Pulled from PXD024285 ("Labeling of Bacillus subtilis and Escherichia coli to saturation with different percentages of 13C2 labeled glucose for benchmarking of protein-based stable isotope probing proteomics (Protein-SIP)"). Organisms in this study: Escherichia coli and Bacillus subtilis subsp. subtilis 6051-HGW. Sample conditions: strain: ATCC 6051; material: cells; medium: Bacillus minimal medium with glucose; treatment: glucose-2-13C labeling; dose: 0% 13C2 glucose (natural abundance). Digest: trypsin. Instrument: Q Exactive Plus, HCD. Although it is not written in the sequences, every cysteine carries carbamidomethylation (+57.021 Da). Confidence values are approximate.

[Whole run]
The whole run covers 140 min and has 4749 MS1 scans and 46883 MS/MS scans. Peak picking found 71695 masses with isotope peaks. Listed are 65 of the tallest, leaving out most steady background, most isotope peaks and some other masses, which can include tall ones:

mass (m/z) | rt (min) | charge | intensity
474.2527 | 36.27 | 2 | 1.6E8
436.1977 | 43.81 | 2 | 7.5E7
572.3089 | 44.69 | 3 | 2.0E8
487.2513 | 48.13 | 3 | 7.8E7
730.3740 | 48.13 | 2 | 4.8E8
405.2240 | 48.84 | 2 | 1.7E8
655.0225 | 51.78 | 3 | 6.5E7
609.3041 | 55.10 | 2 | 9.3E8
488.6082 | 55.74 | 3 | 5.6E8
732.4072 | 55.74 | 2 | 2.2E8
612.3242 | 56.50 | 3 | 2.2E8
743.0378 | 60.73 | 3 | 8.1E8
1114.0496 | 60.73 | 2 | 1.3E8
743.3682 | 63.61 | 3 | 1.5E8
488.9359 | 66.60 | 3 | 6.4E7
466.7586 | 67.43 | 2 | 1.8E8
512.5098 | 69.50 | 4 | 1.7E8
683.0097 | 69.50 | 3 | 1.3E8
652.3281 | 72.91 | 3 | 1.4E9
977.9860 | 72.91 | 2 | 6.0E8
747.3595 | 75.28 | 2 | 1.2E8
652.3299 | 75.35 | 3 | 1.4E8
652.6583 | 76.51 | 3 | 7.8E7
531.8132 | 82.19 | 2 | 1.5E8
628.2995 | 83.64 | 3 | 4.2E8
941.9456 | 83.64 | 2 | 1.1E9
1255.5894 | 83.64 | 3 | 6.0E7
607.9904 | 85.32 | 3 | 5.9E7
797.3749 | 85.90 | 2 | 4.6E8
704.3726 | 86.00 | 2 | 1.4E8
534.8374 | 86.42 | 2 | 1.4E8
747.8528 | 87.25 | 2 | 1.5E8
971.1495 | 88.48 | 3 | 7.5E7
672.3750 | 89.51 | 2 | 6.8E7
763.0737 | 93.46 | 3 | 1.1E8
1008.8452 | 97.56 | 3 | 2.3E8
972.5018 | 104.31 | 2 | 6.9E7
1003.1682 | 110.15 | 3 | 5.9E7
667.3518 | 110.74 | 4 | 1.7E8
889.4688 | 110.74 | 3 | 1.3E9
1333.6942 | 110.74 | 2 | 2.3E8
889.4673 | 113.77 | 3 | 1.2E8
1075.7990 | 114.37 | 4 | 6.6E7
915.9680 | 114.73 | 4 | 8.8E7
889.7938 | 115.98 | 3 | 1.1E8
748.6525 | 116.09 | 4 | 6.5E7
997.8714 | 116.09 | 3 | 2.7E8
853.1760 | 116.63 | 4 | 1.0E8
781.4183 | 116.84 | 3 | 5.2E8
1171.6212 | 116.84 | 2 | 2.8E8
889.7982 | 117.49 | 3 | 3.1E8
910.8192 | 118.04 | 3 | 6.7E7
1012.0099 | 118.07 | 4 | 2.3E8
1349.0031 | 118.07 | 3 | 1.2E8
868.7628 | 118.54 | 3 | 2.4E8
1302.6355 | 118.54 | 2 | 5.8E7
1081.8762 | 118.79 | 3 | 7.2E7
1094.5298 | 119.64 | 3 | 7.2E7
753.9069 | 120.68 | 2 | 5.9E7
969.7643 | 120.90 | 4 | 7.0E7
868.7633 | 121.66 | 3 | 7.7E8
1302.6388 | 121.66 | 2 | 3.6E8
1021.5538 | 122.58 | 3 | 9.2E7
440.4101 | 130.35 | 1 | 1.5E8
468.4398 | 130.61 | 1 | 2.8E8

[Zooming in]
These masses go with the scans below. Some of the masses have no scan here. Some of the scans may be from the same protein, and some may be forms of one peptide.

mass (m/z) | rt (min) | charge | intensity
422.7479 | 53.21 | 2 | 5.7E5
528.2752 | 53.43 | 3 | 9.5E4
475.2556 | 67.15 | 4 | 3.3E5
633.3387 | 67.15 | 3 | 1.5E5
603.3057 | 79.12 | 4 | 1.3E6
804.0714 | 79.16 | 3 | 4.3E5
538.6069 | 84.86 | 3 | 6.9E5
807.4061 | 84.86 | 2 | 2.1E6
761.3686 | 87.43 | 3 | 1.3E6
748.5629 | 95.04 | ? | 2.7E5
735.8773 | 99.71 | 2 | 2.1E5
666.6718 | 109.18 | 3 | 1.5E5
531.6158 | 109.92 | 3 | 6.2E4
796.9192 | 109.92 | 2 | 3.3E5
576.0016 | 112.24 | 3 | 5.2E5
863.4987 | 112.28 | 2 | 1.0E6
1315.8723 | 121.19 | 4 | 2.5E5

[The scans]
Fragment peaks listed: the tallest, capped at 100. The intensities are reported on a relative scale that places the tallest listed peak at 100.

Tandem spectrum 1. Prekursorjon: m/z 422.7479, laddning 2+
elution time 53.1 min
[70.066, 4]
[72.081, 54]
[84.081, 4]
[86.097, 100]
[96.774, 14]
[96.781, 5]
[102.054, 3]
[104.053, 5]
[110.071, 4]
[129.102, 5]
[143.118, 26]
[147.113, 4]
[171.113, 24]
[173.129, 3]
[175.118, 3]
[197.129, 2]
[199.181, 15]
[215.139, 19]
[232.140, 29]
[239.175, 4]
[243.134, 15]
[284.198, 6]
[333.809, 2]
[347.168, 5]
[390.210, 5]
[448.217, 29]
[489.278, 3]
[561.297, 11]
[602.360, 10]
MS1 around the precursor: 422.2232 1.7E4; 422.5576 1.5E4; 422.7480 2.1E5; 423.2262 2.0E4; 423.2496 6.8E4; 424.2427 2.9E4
Sequences that fit:
  VALITDGR [0.99]
Source protein: Dihydroxy-acid dehydratase (ilvD, P51785)
Annotation: 72.08 [imm. V], 86.10 [imm. L/I], 143.12 [a2+], 171.11 [b2+], 175.12 [y1+], 197.13 [int IT-H2O], 215.14 [int IT], 232.14 [y2+], 284.20 [b3+], 347.17 [y3+], 448.22 [y4+], 561.30 [y5+]

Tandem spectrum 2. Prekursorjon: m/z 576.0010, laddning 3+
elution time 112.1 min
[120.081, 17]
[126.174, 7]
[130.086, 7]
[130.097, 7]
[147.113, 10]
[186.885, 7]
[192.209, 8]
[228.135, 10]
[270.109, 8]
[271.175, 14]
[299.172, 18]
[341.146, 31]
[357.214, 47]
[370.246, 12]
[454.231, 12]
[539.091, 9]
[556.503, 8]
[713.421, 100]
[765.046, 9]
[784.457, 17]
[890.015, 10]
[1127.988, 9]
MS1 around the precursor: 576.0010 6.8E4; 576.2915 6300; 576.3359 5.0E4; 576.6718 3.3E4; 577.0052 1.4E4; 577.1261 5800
Sequences that fit:
  GGLAVLFGNLAPDGAIIK [0.90]
Source protein: Dihydroxy-acid dehydratase (ilvD, P51785)
Annotation: 120.08 [imm. F], 130.09 [y1-NH3+], 147.11 [y1+], 228.14 [b3+], 270.11 [int PDG], 271.18 [a4+], 299.17 [b4+], 341.15 [int APDG], 357.21 [y7++], 454.23 [int PDGAI], 713.42 [y7+], 784.46 [y8+]

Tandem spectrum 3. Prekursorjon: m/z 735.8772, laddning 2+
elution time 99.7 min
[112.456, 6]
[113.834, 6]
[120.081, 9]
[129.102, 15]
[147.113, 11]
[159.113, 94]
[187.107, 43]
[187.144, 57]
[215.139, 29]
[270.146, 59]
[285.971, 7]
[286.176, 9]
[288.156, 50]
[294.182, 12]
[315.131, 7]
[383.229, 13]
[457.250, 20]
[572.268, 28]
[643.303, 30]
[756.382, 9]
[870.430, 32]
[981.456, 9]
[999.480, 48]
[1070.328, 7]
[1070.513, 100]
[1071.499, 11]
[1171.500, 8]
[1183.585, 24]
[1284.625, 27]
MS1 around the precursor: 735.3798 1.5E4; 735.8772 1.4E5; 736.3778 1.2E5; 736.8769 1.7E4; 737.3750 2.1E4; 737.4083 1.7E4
Sequences that fit:
  SVTLAENLADYFK [0.99]
Source protein: Nucleotide-binding protein YvcJ (yvcJ, O06973)
Annotation: 120.08 [imm. F], 129.10 [y1-H2O+], 147.11 [y1+], 159.11 [a2+], 187.11 [b2+], 187.14 [int TL-CO], 215.14 [int TL], 270.15 [b3-H2O+], 286.18 [int TLA], 288.16 [b3+], 294.18 [y2+], 315.13 [int AEN], 383.23 [b4-H2O+], 457.25 [y3+], 572.27 [y4+], 643.30 [y5+], 756.38 [y6+], 870.43 [y7+], 981.46 [y8-H2O+], 999.48 [y8+], 1070.51 [y9+], 1183.59 [y10+], 1284.63 [y11+]

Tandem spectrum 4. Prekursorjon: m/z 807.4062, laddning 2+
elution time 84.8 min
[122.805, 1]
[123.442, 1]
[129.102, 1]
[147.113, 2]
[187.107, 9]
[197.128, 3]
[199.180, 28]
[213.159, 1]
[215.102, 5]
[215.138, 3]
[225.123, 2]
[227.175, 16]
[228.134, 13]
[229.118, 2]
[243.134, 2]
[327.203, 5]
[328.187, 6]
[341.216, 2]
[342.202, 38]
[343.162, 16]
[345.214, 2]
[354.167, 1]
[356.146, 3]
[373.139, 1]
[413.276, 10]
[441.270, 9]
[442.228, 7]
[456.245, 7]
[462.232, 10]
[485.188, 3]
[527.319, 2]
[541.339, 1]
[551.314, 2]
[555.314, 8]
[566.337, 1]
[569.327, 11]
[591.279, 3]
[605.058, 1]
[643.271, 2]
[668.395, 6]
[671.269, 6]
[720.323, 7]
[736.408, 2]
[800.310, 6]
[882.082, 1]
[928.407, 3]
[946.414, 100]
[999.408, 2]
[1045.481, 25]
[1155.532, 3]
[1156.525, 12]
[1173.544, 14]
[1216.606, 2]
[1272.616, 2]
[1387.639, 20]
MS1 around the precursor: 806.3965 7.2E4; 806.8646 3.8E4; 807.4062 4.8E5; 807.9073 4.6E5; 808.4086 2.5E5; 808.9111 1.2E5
Sequences that fit:
  ILDVQVPEEEWEK [0.99]
Source protein: Dihydroxy-acid dehydratase (ilvD, P51785)
Annotation: 129.10 [y1-H2O+], 147.11 [y1+], 187.11 [int DV-CO], 197.13 [int VP], 199.18 [a2+], 215.10 [int DV], 227.18 [b2+], 228.13 [int VQ], 229.12 [int LD], 327.20 [int VQV], 328.19 [int LDV], 342.20 [b3+], 343.16 [int DVQ], 356.15 [int PEE], 413.28 [a4+], 441.27 [b4+], 442.23 [int DVQV], 456.25 [int LDVQ], 462.23 [y3+], 485.19 [int PEEE], 551.31 [b5-H2O+], 569.33 [b5+], 591.28 [y4+], 668.40 [b6+], 671.27 [int PEEEW], 720.32 [y5+], 800.31 [int PEEEWE], 928.41 [y7-H2O+], 946.41 [y7+], 1045.48 [y8+], 1155.53 [y9-H2O+], 1156.53 [y9-NH3+], 1173.54 [y9+], 1272.62 [y10+], 1387.64 [y11+]

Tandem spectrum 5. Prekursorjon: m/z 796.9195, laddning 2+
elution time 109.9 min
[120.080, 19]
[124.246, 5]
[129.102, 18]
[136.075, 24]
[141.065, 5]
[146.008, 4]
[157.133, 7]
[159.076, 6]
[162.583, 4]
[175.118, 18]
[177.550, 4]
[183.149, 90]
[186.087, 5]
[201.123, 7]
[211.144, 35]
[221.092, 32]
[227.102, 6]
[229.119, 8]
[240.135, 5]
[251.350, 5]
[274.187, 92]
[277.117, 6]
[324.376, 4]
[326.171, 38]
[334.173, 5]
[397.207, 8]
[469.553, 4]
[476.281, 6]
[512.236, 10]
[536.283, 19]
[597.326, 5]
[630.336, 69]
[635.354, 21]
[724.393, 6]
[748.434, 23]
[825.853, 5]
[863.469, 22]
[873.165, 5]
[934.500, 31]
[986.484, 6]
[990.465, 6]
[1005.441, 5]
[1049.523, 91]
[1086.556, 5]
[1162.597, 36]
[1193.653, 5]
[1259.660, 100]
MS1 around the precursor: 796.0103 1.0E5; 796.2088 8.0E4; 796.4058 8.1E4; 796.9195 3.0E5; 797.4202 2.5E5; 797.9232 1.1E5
Sequences that fit:
  YGIPIDADLVFDVR [0.99]
Source protein: Nucleotide-binding protein YvcJ (yvcJ, O06973)
Annotation: 120.08 [imm. F], 136.08 [imm. Y], 175.12 [y1+], 183.15 [int IP-CO], 201.12 [int ID-CO], 211.14 [int IP], 221.09 [b2+], 229.12 [int ID], 274.19 [y2+], 326.17 [int PID], 334.17 [b3+], 397.21 [int PIDA], 512.24 [int PIDAD], 536.28 [y4+], 630.34 [y11++], 635.35 [y5+], 748.43 [y6+], 863.47 [y7+], 934.50 [y8+], 1049.52 [y9+], 1162.60 [y10+], 1259.66 [y11+]

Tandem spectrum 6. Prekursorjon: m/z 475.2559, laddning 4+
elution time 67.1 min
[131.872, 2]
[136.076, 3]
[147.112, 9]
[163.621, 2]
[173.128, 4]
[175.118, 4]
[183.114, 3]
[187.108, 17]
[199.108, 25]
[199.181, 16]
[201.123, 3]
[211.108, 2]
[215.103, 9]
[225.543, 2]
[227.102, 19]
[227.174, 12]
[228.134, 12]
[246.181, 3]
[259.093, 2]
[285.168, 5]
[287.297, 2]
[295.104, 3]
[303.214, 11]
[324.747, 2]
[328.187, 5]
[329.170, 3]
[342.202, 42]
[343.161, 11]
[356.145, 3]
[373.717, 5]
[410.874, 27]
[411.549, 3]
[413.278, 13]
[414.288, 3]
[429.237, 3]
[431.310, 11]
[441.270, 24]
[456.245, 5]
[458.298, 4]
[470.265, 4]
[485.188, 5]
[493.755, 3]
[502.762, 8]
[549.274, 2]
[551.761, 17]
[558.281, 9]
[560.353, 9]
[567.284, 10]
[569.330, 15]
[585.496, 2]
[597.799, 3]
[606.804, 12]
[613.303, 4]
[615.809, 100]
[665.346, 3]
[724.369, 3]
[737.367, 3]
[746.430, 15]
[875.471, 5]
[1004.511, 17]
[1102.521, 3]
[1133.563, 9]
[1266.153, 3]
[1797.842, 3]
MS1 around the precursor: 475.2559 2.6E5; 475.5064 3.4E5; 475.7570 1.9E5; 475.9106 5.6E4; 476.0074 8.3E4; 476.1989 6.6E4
Relative to scan 4, this peptide measures about 284.20 Da heavier. Recurring here: that scan's b2+, b3+, b4+, b5+ and y1+. Shifted by that mass: that scan's y3+ to 746.43 (y5+ here), y4+ to 875.47 (y6+ here), y5+ to 1004.51 (y7+ here).
Sequences that fit:
  ILDVQVPEEEWEKRK [0.99]
Source protein: Dihydroxy-acid dehydratase (ilvD, P51785)
Annotation: 147.11 [y1+], 187.11 [int DV-CO], 199.11 [int PE-CO], 199.18 [a2+], 215.10 [int DV], 227.10 [int PE], 227.17 [b2+], 228.13 [int VQ], 259.09 [int EE], 303.21 [y2+], 328.19 [int LDV], 342.20 [b3+], 343.16 [int DVQ], 356.15 [int PEE], 373.72 [y5++], 410.87 [y9+++], 413.28 [a4+], 414.29 [y3-NH3+], 429.24 [y6-H2O++], 431.31 [y3+], 441.27 [b4+], 456.25 [int LDVQ], 485.19 [int PEEE], 493.76 [y7-H2O++], 502.76 [y7++], 558.28 [y8-H2O++], 560.35 [y4+], 567.28 [y8++], 569.33 [b5+], 606.80 [y9-H2O++], 615.81 [y9++], 665.35 [y10++], 746.43 [y5+], 875.47 [y6+], 1004.51 [y7+], 1133.56 [y8+]

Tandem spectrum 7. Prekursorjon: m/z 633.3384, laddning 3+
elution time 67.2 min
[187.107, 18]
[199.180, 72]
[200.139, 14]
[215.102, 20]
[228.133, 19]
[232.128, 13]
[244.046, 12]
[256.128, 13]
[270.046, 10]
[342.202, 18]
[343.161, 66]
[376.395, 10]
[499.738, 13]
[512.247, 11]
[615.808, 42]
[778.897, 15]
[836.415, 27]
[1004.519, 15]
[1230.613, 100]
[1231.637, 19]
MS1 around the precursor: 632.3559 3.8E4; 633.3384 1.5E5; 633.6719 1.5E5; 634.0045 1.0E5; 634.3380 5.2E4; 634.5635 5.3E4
Same neutral mass as scan 6, in a different charge state and at about the same time. Recurring here: scan 6's b3+, y7+ and y9++.
Sequences that fit:
  ILDVQVPEEEWEKRK [0.90]
Source protein: Dihydroxy-acid dehydratase (ilvD, P51785)
Annotation: 187.11 [int DV-CO], 199.18 [a2+], 200.14 [int VQ-CO], 215.10 [int DV], 228.13 [int VQ], 342.20 [b3+], 343.16 [int DVQ], 615.81 [y9++], 778.90 [y12++], 836.42 [y13++], 1004.52 [y7+], 1230.61 [y9+]

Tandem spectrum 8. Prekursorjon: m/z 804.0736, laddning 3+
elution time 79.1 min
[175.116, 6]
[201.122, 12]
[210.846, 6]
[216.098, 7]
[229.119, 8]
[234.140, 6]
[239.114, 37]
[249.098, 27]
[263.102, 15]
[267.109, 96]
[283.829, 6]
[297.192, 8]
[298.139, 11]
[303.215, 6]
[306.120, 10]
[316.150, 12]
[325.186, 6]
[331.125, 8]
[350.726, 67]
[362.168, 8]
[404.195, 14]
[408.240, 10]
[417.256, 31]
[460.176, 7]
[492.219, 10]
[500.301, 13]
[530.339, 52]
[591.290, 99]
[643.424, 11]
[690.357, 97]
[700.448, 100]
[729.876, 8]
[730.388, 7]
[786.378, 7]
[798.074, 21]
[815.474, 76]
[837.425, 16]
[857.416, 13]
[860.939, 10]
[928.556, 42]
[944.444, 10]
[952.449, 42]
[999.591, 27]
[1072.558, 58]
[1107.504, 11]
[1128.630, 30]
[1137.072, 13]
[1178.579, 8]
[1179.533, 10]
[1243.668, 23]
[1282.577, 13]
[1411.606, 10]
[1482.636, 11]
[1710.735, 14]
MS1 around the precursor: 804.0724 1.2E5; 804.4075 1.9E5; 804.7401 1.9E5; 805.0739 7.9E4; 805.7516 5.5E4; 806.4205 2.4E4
Sequences that fit:
  HEGPAVVFDSQDEALDGIINRK [0.99]
Source protein: Dihydroxy-acid dehydratase (ilvD, P51785)
Annotation: 201.12 [int LD-CO], 216.10 [int SQ], 229.12 [int LD], 239.11 [a2+], 249.10 [b2-H2O+], 263.10 [int FD], 267.11 [b2+], 303.22 [y2+], 306.12 [b3-H2O+], 325.19 [int GPAV], 331.13 [int DSQ], 350.73 [y6++], 362.17 [int VFD], 408.24 [y7++], 417.26 [y3+], 492.22 [b5+], 500.30 [y9++], 530.34 [y4+], 591.29 [b6+], 643.42 [y5+], 690.36 [b7+], 700.45 [y6+], 729.88 [y13++], 798.07 [p-H2O+++], 815.47 [y7+], 837.43 [b8+], 860.94 [y15++], 928.56 [y8+], 952.45 [b9+], 999.59 [y9+], 1072.56 [y20++], 1128.63 [y10+], 1137.07 [y21++], 1243.67 [y11+], 1282.58 [b12+], 1411.61 [b13+], 1482.64 [b14+], 1710.74 [b16+]

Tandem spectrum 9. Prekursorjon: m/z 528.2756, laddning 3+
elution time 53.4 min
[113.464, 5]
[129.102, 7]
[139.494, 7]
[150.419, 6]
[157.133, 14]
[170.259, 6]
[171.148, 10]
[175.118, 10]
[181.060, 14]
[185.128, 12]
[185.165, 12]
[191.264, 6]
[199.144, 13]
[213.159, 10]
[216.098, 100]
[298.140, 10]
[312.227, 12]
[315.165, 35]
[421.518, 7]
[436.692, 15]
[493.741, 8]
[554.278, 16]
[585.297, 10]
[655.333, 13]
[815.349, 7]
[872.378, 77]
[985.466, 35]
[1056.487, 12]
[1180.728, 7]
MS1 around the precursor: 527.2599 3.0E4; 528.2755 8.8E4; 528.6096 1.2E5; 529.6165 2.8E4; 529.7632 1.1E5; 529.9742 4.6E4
Sequences that fit:
  SQVVIAIGCTGGQHR [0.99]
Source protein: Nucleotide-binding protein YvcJ (yvcJ, O06973)
Annotation: 157.13 [int IA-CO], 171.15 [int VV-CO], 175.12 [y1+], 185.13 [int IA], 185.17 [int VI-CO], 199.14 [int VV], 213.16 [int VI], 216.10 [b2+], 298.14 [b3-NH3+], 312.23 [int VVI], 315.17 [b3+], 436.69 [y8++], 554.28 [y5+], 585.30 [y11++], 655.33 [y6+], 815.35 [y7+], 872.38 [y8+], 985.47 [y9+], 1056.49 [y10+]

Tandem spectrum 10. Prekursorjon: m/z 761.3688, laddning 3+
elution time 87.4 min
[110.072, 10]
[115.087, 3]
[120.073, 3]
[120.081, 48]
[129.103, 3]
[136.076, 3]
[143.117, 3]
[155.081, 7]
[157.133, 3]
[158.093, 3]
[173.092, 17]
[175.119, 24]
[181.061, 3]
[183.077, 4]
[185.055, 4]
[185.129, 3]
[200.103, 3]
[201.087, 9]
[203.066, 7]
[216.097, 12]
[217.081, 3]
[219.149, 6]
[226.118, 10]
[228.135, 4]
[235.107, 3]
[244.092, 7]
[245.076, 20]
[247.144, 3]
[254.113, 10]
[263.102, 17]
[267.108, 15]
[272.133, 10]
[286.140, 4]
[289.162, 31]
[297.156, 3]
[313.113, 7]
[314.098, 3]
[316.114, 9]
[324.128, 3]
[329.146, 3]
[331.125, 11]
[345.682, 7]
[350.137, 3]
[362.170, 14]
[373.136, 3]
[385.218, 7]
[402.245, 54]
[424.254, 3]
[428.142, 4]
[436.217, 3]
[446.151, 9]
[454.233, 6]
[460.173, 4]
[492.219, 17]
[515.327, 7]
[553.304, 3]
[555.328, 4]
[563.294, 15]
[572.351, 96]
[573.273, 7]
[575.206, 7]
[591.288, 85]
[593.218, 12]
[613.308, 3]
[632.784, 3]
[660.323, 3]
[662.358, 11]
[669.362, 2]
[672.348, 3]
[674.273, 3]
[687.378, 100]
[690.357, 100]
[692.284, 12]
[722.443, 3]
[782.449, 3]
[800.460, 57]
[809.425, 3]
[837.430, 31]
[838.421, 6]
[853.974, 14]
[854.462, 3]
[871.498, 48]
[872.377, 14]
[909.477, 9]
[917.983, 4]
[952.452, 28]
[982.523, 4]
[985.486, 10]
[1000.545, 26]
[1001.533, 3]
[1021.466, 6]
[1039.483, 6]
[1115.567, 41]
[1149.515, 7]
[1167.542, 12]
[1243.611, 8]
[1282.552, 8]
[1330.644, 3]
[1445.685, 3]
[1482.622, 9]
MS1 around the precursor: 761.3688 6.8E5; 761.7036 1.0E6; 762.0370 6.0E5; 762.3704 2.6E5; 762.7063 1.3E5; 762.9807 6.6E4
Relative to scan 8, this peptide measures about 128.11 Da lighter. The peaks in common include scan 8's b2+, b5+, b6+, b7+, b8+ and b9+. Shifted by that mass: scan 8's y11+ to 1115.57 (y10+ here).
Sequences that fit:
  HEGPAVVFDSQDEALDGIINR [0.90]
Source protein: Dihydroxy-acid dehydratase (ilvD, P51785)
Annotation: 110.07 [imm. H], 120.08 [imm. F], 155.08 [int GP], 157.13 [int AL-CO], 158.09 [y1-NH3+], 173.09 [int EA-CO], 175.12 [y1+], 183.08 [int EA-H2O], 185.06 [int DS-H2O], 185.13 [int AL], 201.09 [int EA], 203.07 [int DS], 216.10 [int SQ], 217.08 [int DE-CO], 219.15 [int VF-CO], 226.12 [int GPA], 228.14 [int IN], 235.11 [int FD-CO], 244.09 [int QD], 245.08 [int DE], 247.14 [int VF], 263.10 [int FD], 267.11 [b2+], 272.13 [y2-NH3+], 286.14 [int LDG], 289.16 [y2+], 313.11 [int DSQ-H2O], 316.11 [int DEA], 324.13 [b3+], 331.13 [int DSQ], 345.68 [b7++], 350.14 [int FDS], 362.17 [int VFD], 373.14 [int QDE], 385.22 [y3-NH3+], 402.25 [y3+], 446.15 [int DSQD], 492.22 [b5+], 515.33 [y4+], 555.33 [y5-NH3+], 563.29 [a6+], 572.35 [y5+], 573.27 [b6-H2O+], 591.29 [b6+], 613.31 [y11-H2O++], 632.78 [b12-H2O++], 662.36 [a7+], 669.36 [y6-H2O+], 672.35 [b7-H2O+], 687.38 [y6+], 690.36 [b7+], 782.45 [y7-H2O+], 800.46 [y7+], 809.43 [a8+], 837.43 [b8+], 871.50 [y8+], 952.45 [b9+], 982.52 [y9-H2O+], 1000.55 [y9+], 1021.47 [b10-H2O+], 1039.48 [b10+], 1115.57 [y10+], 1167.54 [b11+], 1445.69 [y13+]

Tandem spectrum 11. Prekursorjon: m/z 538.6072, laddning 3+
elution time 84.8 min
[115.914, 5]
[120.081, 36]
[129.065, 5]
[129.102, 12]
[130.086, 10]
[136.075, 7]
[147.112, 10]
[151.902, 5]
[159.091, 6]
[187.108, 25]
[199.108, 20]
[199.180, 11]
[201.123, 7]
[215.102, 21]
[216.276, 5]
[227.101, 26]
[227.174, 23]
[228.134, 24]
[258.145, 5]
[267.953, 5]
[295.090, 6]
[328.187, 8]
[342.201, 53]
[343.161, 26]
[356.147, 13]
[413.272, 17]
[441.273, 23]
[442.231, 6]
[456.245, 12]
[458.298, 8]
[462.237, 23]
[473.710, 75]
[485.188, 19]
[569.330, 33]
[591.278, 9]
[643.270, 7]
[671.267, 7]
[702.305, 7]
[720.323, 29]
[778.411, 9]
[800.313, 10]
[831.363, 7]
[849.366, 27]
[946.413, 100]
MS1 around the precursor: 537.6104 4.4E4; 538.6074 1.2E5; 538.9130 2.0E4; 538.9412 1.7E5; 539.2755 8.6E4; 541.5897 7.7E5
Same neutral mass as scan 4, in a different charge state and at about the same time. The peaks in common include that scan's b3+, b4+, b5+, y1+, y3+, y4+, y5+ and y7+.
Sequences that fit:
  ILDVQVPEEEWEK [0.99]
Source protein: Dihydroxy-acid dehydratase (ilvD, P51785)
Annotation: 129.10 [y1-H2O+], 130.09 [y1-NH3+], 147.11 [y1+], 159.09 [imm. W], 187.11 [int DV-CO], 199.11 [int PE-CO], 199.18 [a2+], 215.10 [int DV], 227.10 [int PE], 227.17 [b2+], 228.13 [int VQ], 258.15 [y2-H2O+], 328.19 [int LDV], 342.20 [b3+], 343.16 [int DVQ], 356.15 [int PEE], 441.27 [b4+], 442.23 [int DVQV], 456.25 [int LDVQ], 462.24 [y3+], 473.71 [y7++], 485.19 [int PEEE], 569.33 [b5+], 591.28 [y4+], 671.27 [int PEEEW], 702.31 [y5-H2O+], 720.32 [y5+], 800.31 [int PEEEWE], 831.36 [y6-H2O+], 849.37 [y6+], 946.41 [y7+]

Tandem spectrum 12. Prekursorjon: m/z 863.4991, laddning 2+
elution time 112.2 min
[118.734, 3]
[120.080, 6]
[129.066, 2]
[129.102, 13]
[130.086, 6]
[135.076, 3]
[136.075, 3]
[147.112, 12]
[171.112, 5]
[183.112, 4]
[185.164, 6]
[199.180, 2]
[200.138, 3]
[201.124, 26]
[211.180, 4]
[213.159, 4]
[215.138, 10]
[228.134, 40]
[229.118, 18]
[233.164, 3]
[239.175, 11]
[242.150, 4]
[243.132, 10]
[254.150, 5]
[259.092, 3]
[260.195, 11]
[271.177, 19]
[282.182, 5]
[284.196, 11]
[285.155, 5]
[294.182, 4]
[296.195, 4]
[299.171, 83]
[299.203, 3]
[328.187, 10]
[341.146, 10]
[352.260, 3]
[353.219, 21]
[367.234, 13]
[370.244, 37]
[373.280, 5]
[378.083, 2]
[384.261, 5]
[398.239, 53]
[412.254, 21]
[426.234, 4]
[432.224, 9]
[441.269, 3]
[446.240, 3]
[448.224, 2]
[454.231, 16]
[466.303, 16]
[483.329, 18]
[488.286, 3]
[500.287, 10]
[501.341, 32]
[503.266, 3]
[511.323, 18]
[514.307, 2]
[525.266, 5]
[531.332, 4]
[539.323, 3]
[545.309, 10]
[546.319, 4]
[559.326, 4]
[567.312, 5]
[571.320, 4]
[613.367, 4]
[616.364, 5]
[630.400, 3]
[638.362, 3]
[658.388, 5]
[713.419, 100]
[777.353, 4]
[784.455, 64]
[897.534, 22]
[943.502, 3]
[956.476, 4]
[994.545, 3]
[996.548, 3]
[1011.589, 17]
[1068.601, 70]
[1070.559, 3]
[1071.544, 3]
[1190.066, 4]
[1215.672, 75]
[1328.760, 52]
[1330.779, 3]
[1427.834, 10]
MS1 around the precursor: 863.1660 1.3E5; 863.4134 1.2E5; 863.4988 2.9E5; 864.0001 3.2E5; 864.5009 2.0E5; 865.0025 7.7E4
Same neutral mass as scan 2, at another charge and at about the same time. Shared peaks include scan 2's b3+, b4+, y1+, y7+ and y8+.
Sequences that fit:
  GGLAVLFGNLAPDGAIIK [0.99]
Source protein: Dihydroxy-acid dehydratase (ilvD, P51785)
Annotation: 120.08 [imm. F], 129.07 [int GA], 129.10 [y1-H2O+], 130.09 [y1-NH3+], 147.11 [y1+], 171.11 [int GL], 185.16 [int VL-CO], 200.14 [a3+], 213.16 [int VL], 228.13 [b3+], 242.15 [int GLA], 260.20 [y2+], 271.18 [a4+], 282.18 [int LAP], 284.20 [int LAV], 285.16 [int GNL], 299.17 [b4+], 341.15 [int APDG], 370.24 [a5+], 373.28 [y3+], 398.24 [b5+], 432.22 [int LFGN], 454.23 [int PDGAI], 483.33 [a6+], 501.34 [y5+], 511.32 [b6+], 567.31 [int PDGAII], 616.36 [y6+], 630.40 [a7+], 658.39 [b7+], 713.42 [y7+], 784.46 [y8+], 897.53 [y9+], 994.55 [y10-NH3+], 996.55 [b11-NH3+], 1011.59 [y10+], 1068.60 [y11+], 1215.67 [y12+], 1328.76 [y13+], 1427.83 [y14+]

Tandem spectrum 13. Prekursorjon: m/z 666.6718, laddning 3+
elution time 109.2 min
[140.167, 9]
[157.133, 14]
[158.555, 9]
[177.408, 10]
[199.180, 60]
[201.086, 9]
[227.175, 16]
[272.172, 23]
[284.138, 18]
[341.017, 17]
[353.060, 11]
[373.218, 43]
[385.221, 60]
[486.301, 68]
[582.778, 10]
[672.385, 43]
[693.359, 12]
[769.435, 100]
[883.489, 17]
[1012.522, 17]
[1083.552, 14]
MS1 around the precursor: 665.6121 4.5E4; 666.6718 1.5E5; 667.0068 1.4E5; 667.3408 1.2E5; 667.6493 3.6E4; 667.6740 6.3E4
Sequences that fit:
  LIEALDEMAENPWITPR [0.99]
Source protein: Nucleotide-binding protein YvcJ (yvcJ, O06973)
Annotation: 199.18 [a2+], 201.09 [int EA], 227.18 [b2+], 272.17 [y2+], 284.14 [int PW], 373.22 [y3+], 385.22 [y6++], 486.30 [y4+], 672.39 [y5+], 769.44 [y6+], 883.49 [y7+], 1012.52 [y8+], 1083.55 [y9+]

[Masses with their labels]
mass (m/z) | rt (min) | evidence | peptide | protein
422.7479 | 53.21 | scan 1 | VALITDGR | ilvD
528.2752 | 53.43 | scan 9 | SQVVIAIGCTGGQHR | yvcJ
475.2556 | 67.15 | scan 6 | ILDVQVPEEEWEKRK | ilvD
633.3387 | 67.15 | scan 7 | ILDVQVPEEEWEKRK | ilvD
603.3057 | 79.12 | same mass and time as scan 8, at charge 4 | HEGPAVVFDSQDEALDGIINRK | ilvD
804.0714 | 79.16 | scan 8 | HEGPAVVFDSQDEALDGIINRK | ilvD
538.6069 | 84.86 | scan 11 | ILDVQVPEEEWEK | ilvD
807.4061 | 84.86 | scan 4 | ILDVQVPEEEWEK | ilvD
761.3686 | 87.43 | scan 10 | HEGPAVVFDSQDEALDGIINR | ilvD
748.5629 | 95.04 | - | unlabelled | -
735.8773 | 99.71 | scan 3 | SVTLAENLADYFK | yvcJ
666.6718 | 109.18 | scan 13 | LIEALDEMAENPWITPR | yvcJ
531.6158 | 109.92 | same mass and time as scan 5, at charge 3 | YGIPIDADLVFDVR | yvcJ
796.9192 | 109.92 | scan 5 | YGIPIDADLVFDVR | yvcJ
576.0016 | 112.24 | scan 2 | GGLAVLFGNLAPDGAIIK | ilvD
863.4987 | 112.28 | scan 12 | GGLAVLFGNLAPDGAIIK | ilvD
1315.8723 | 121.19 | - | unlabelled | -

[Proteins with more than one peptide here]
- Scans 1, 2, 4, 6, 7, 8, 10, 11 and 12: 6 peptides of Dihydroxy-acid dehydratase (ilvD, P51785). These scans cover residues 376-393, 404-425, 464-471 and 511-525 of its 558 residues.
- Scans 3, 5, 9 and 13: 4 peptides of Nucleotide-binding protein YvcJ (yvcJ, O06973). These scans cover residues 77-93, 182-195 and 250-277 of its 295 residues.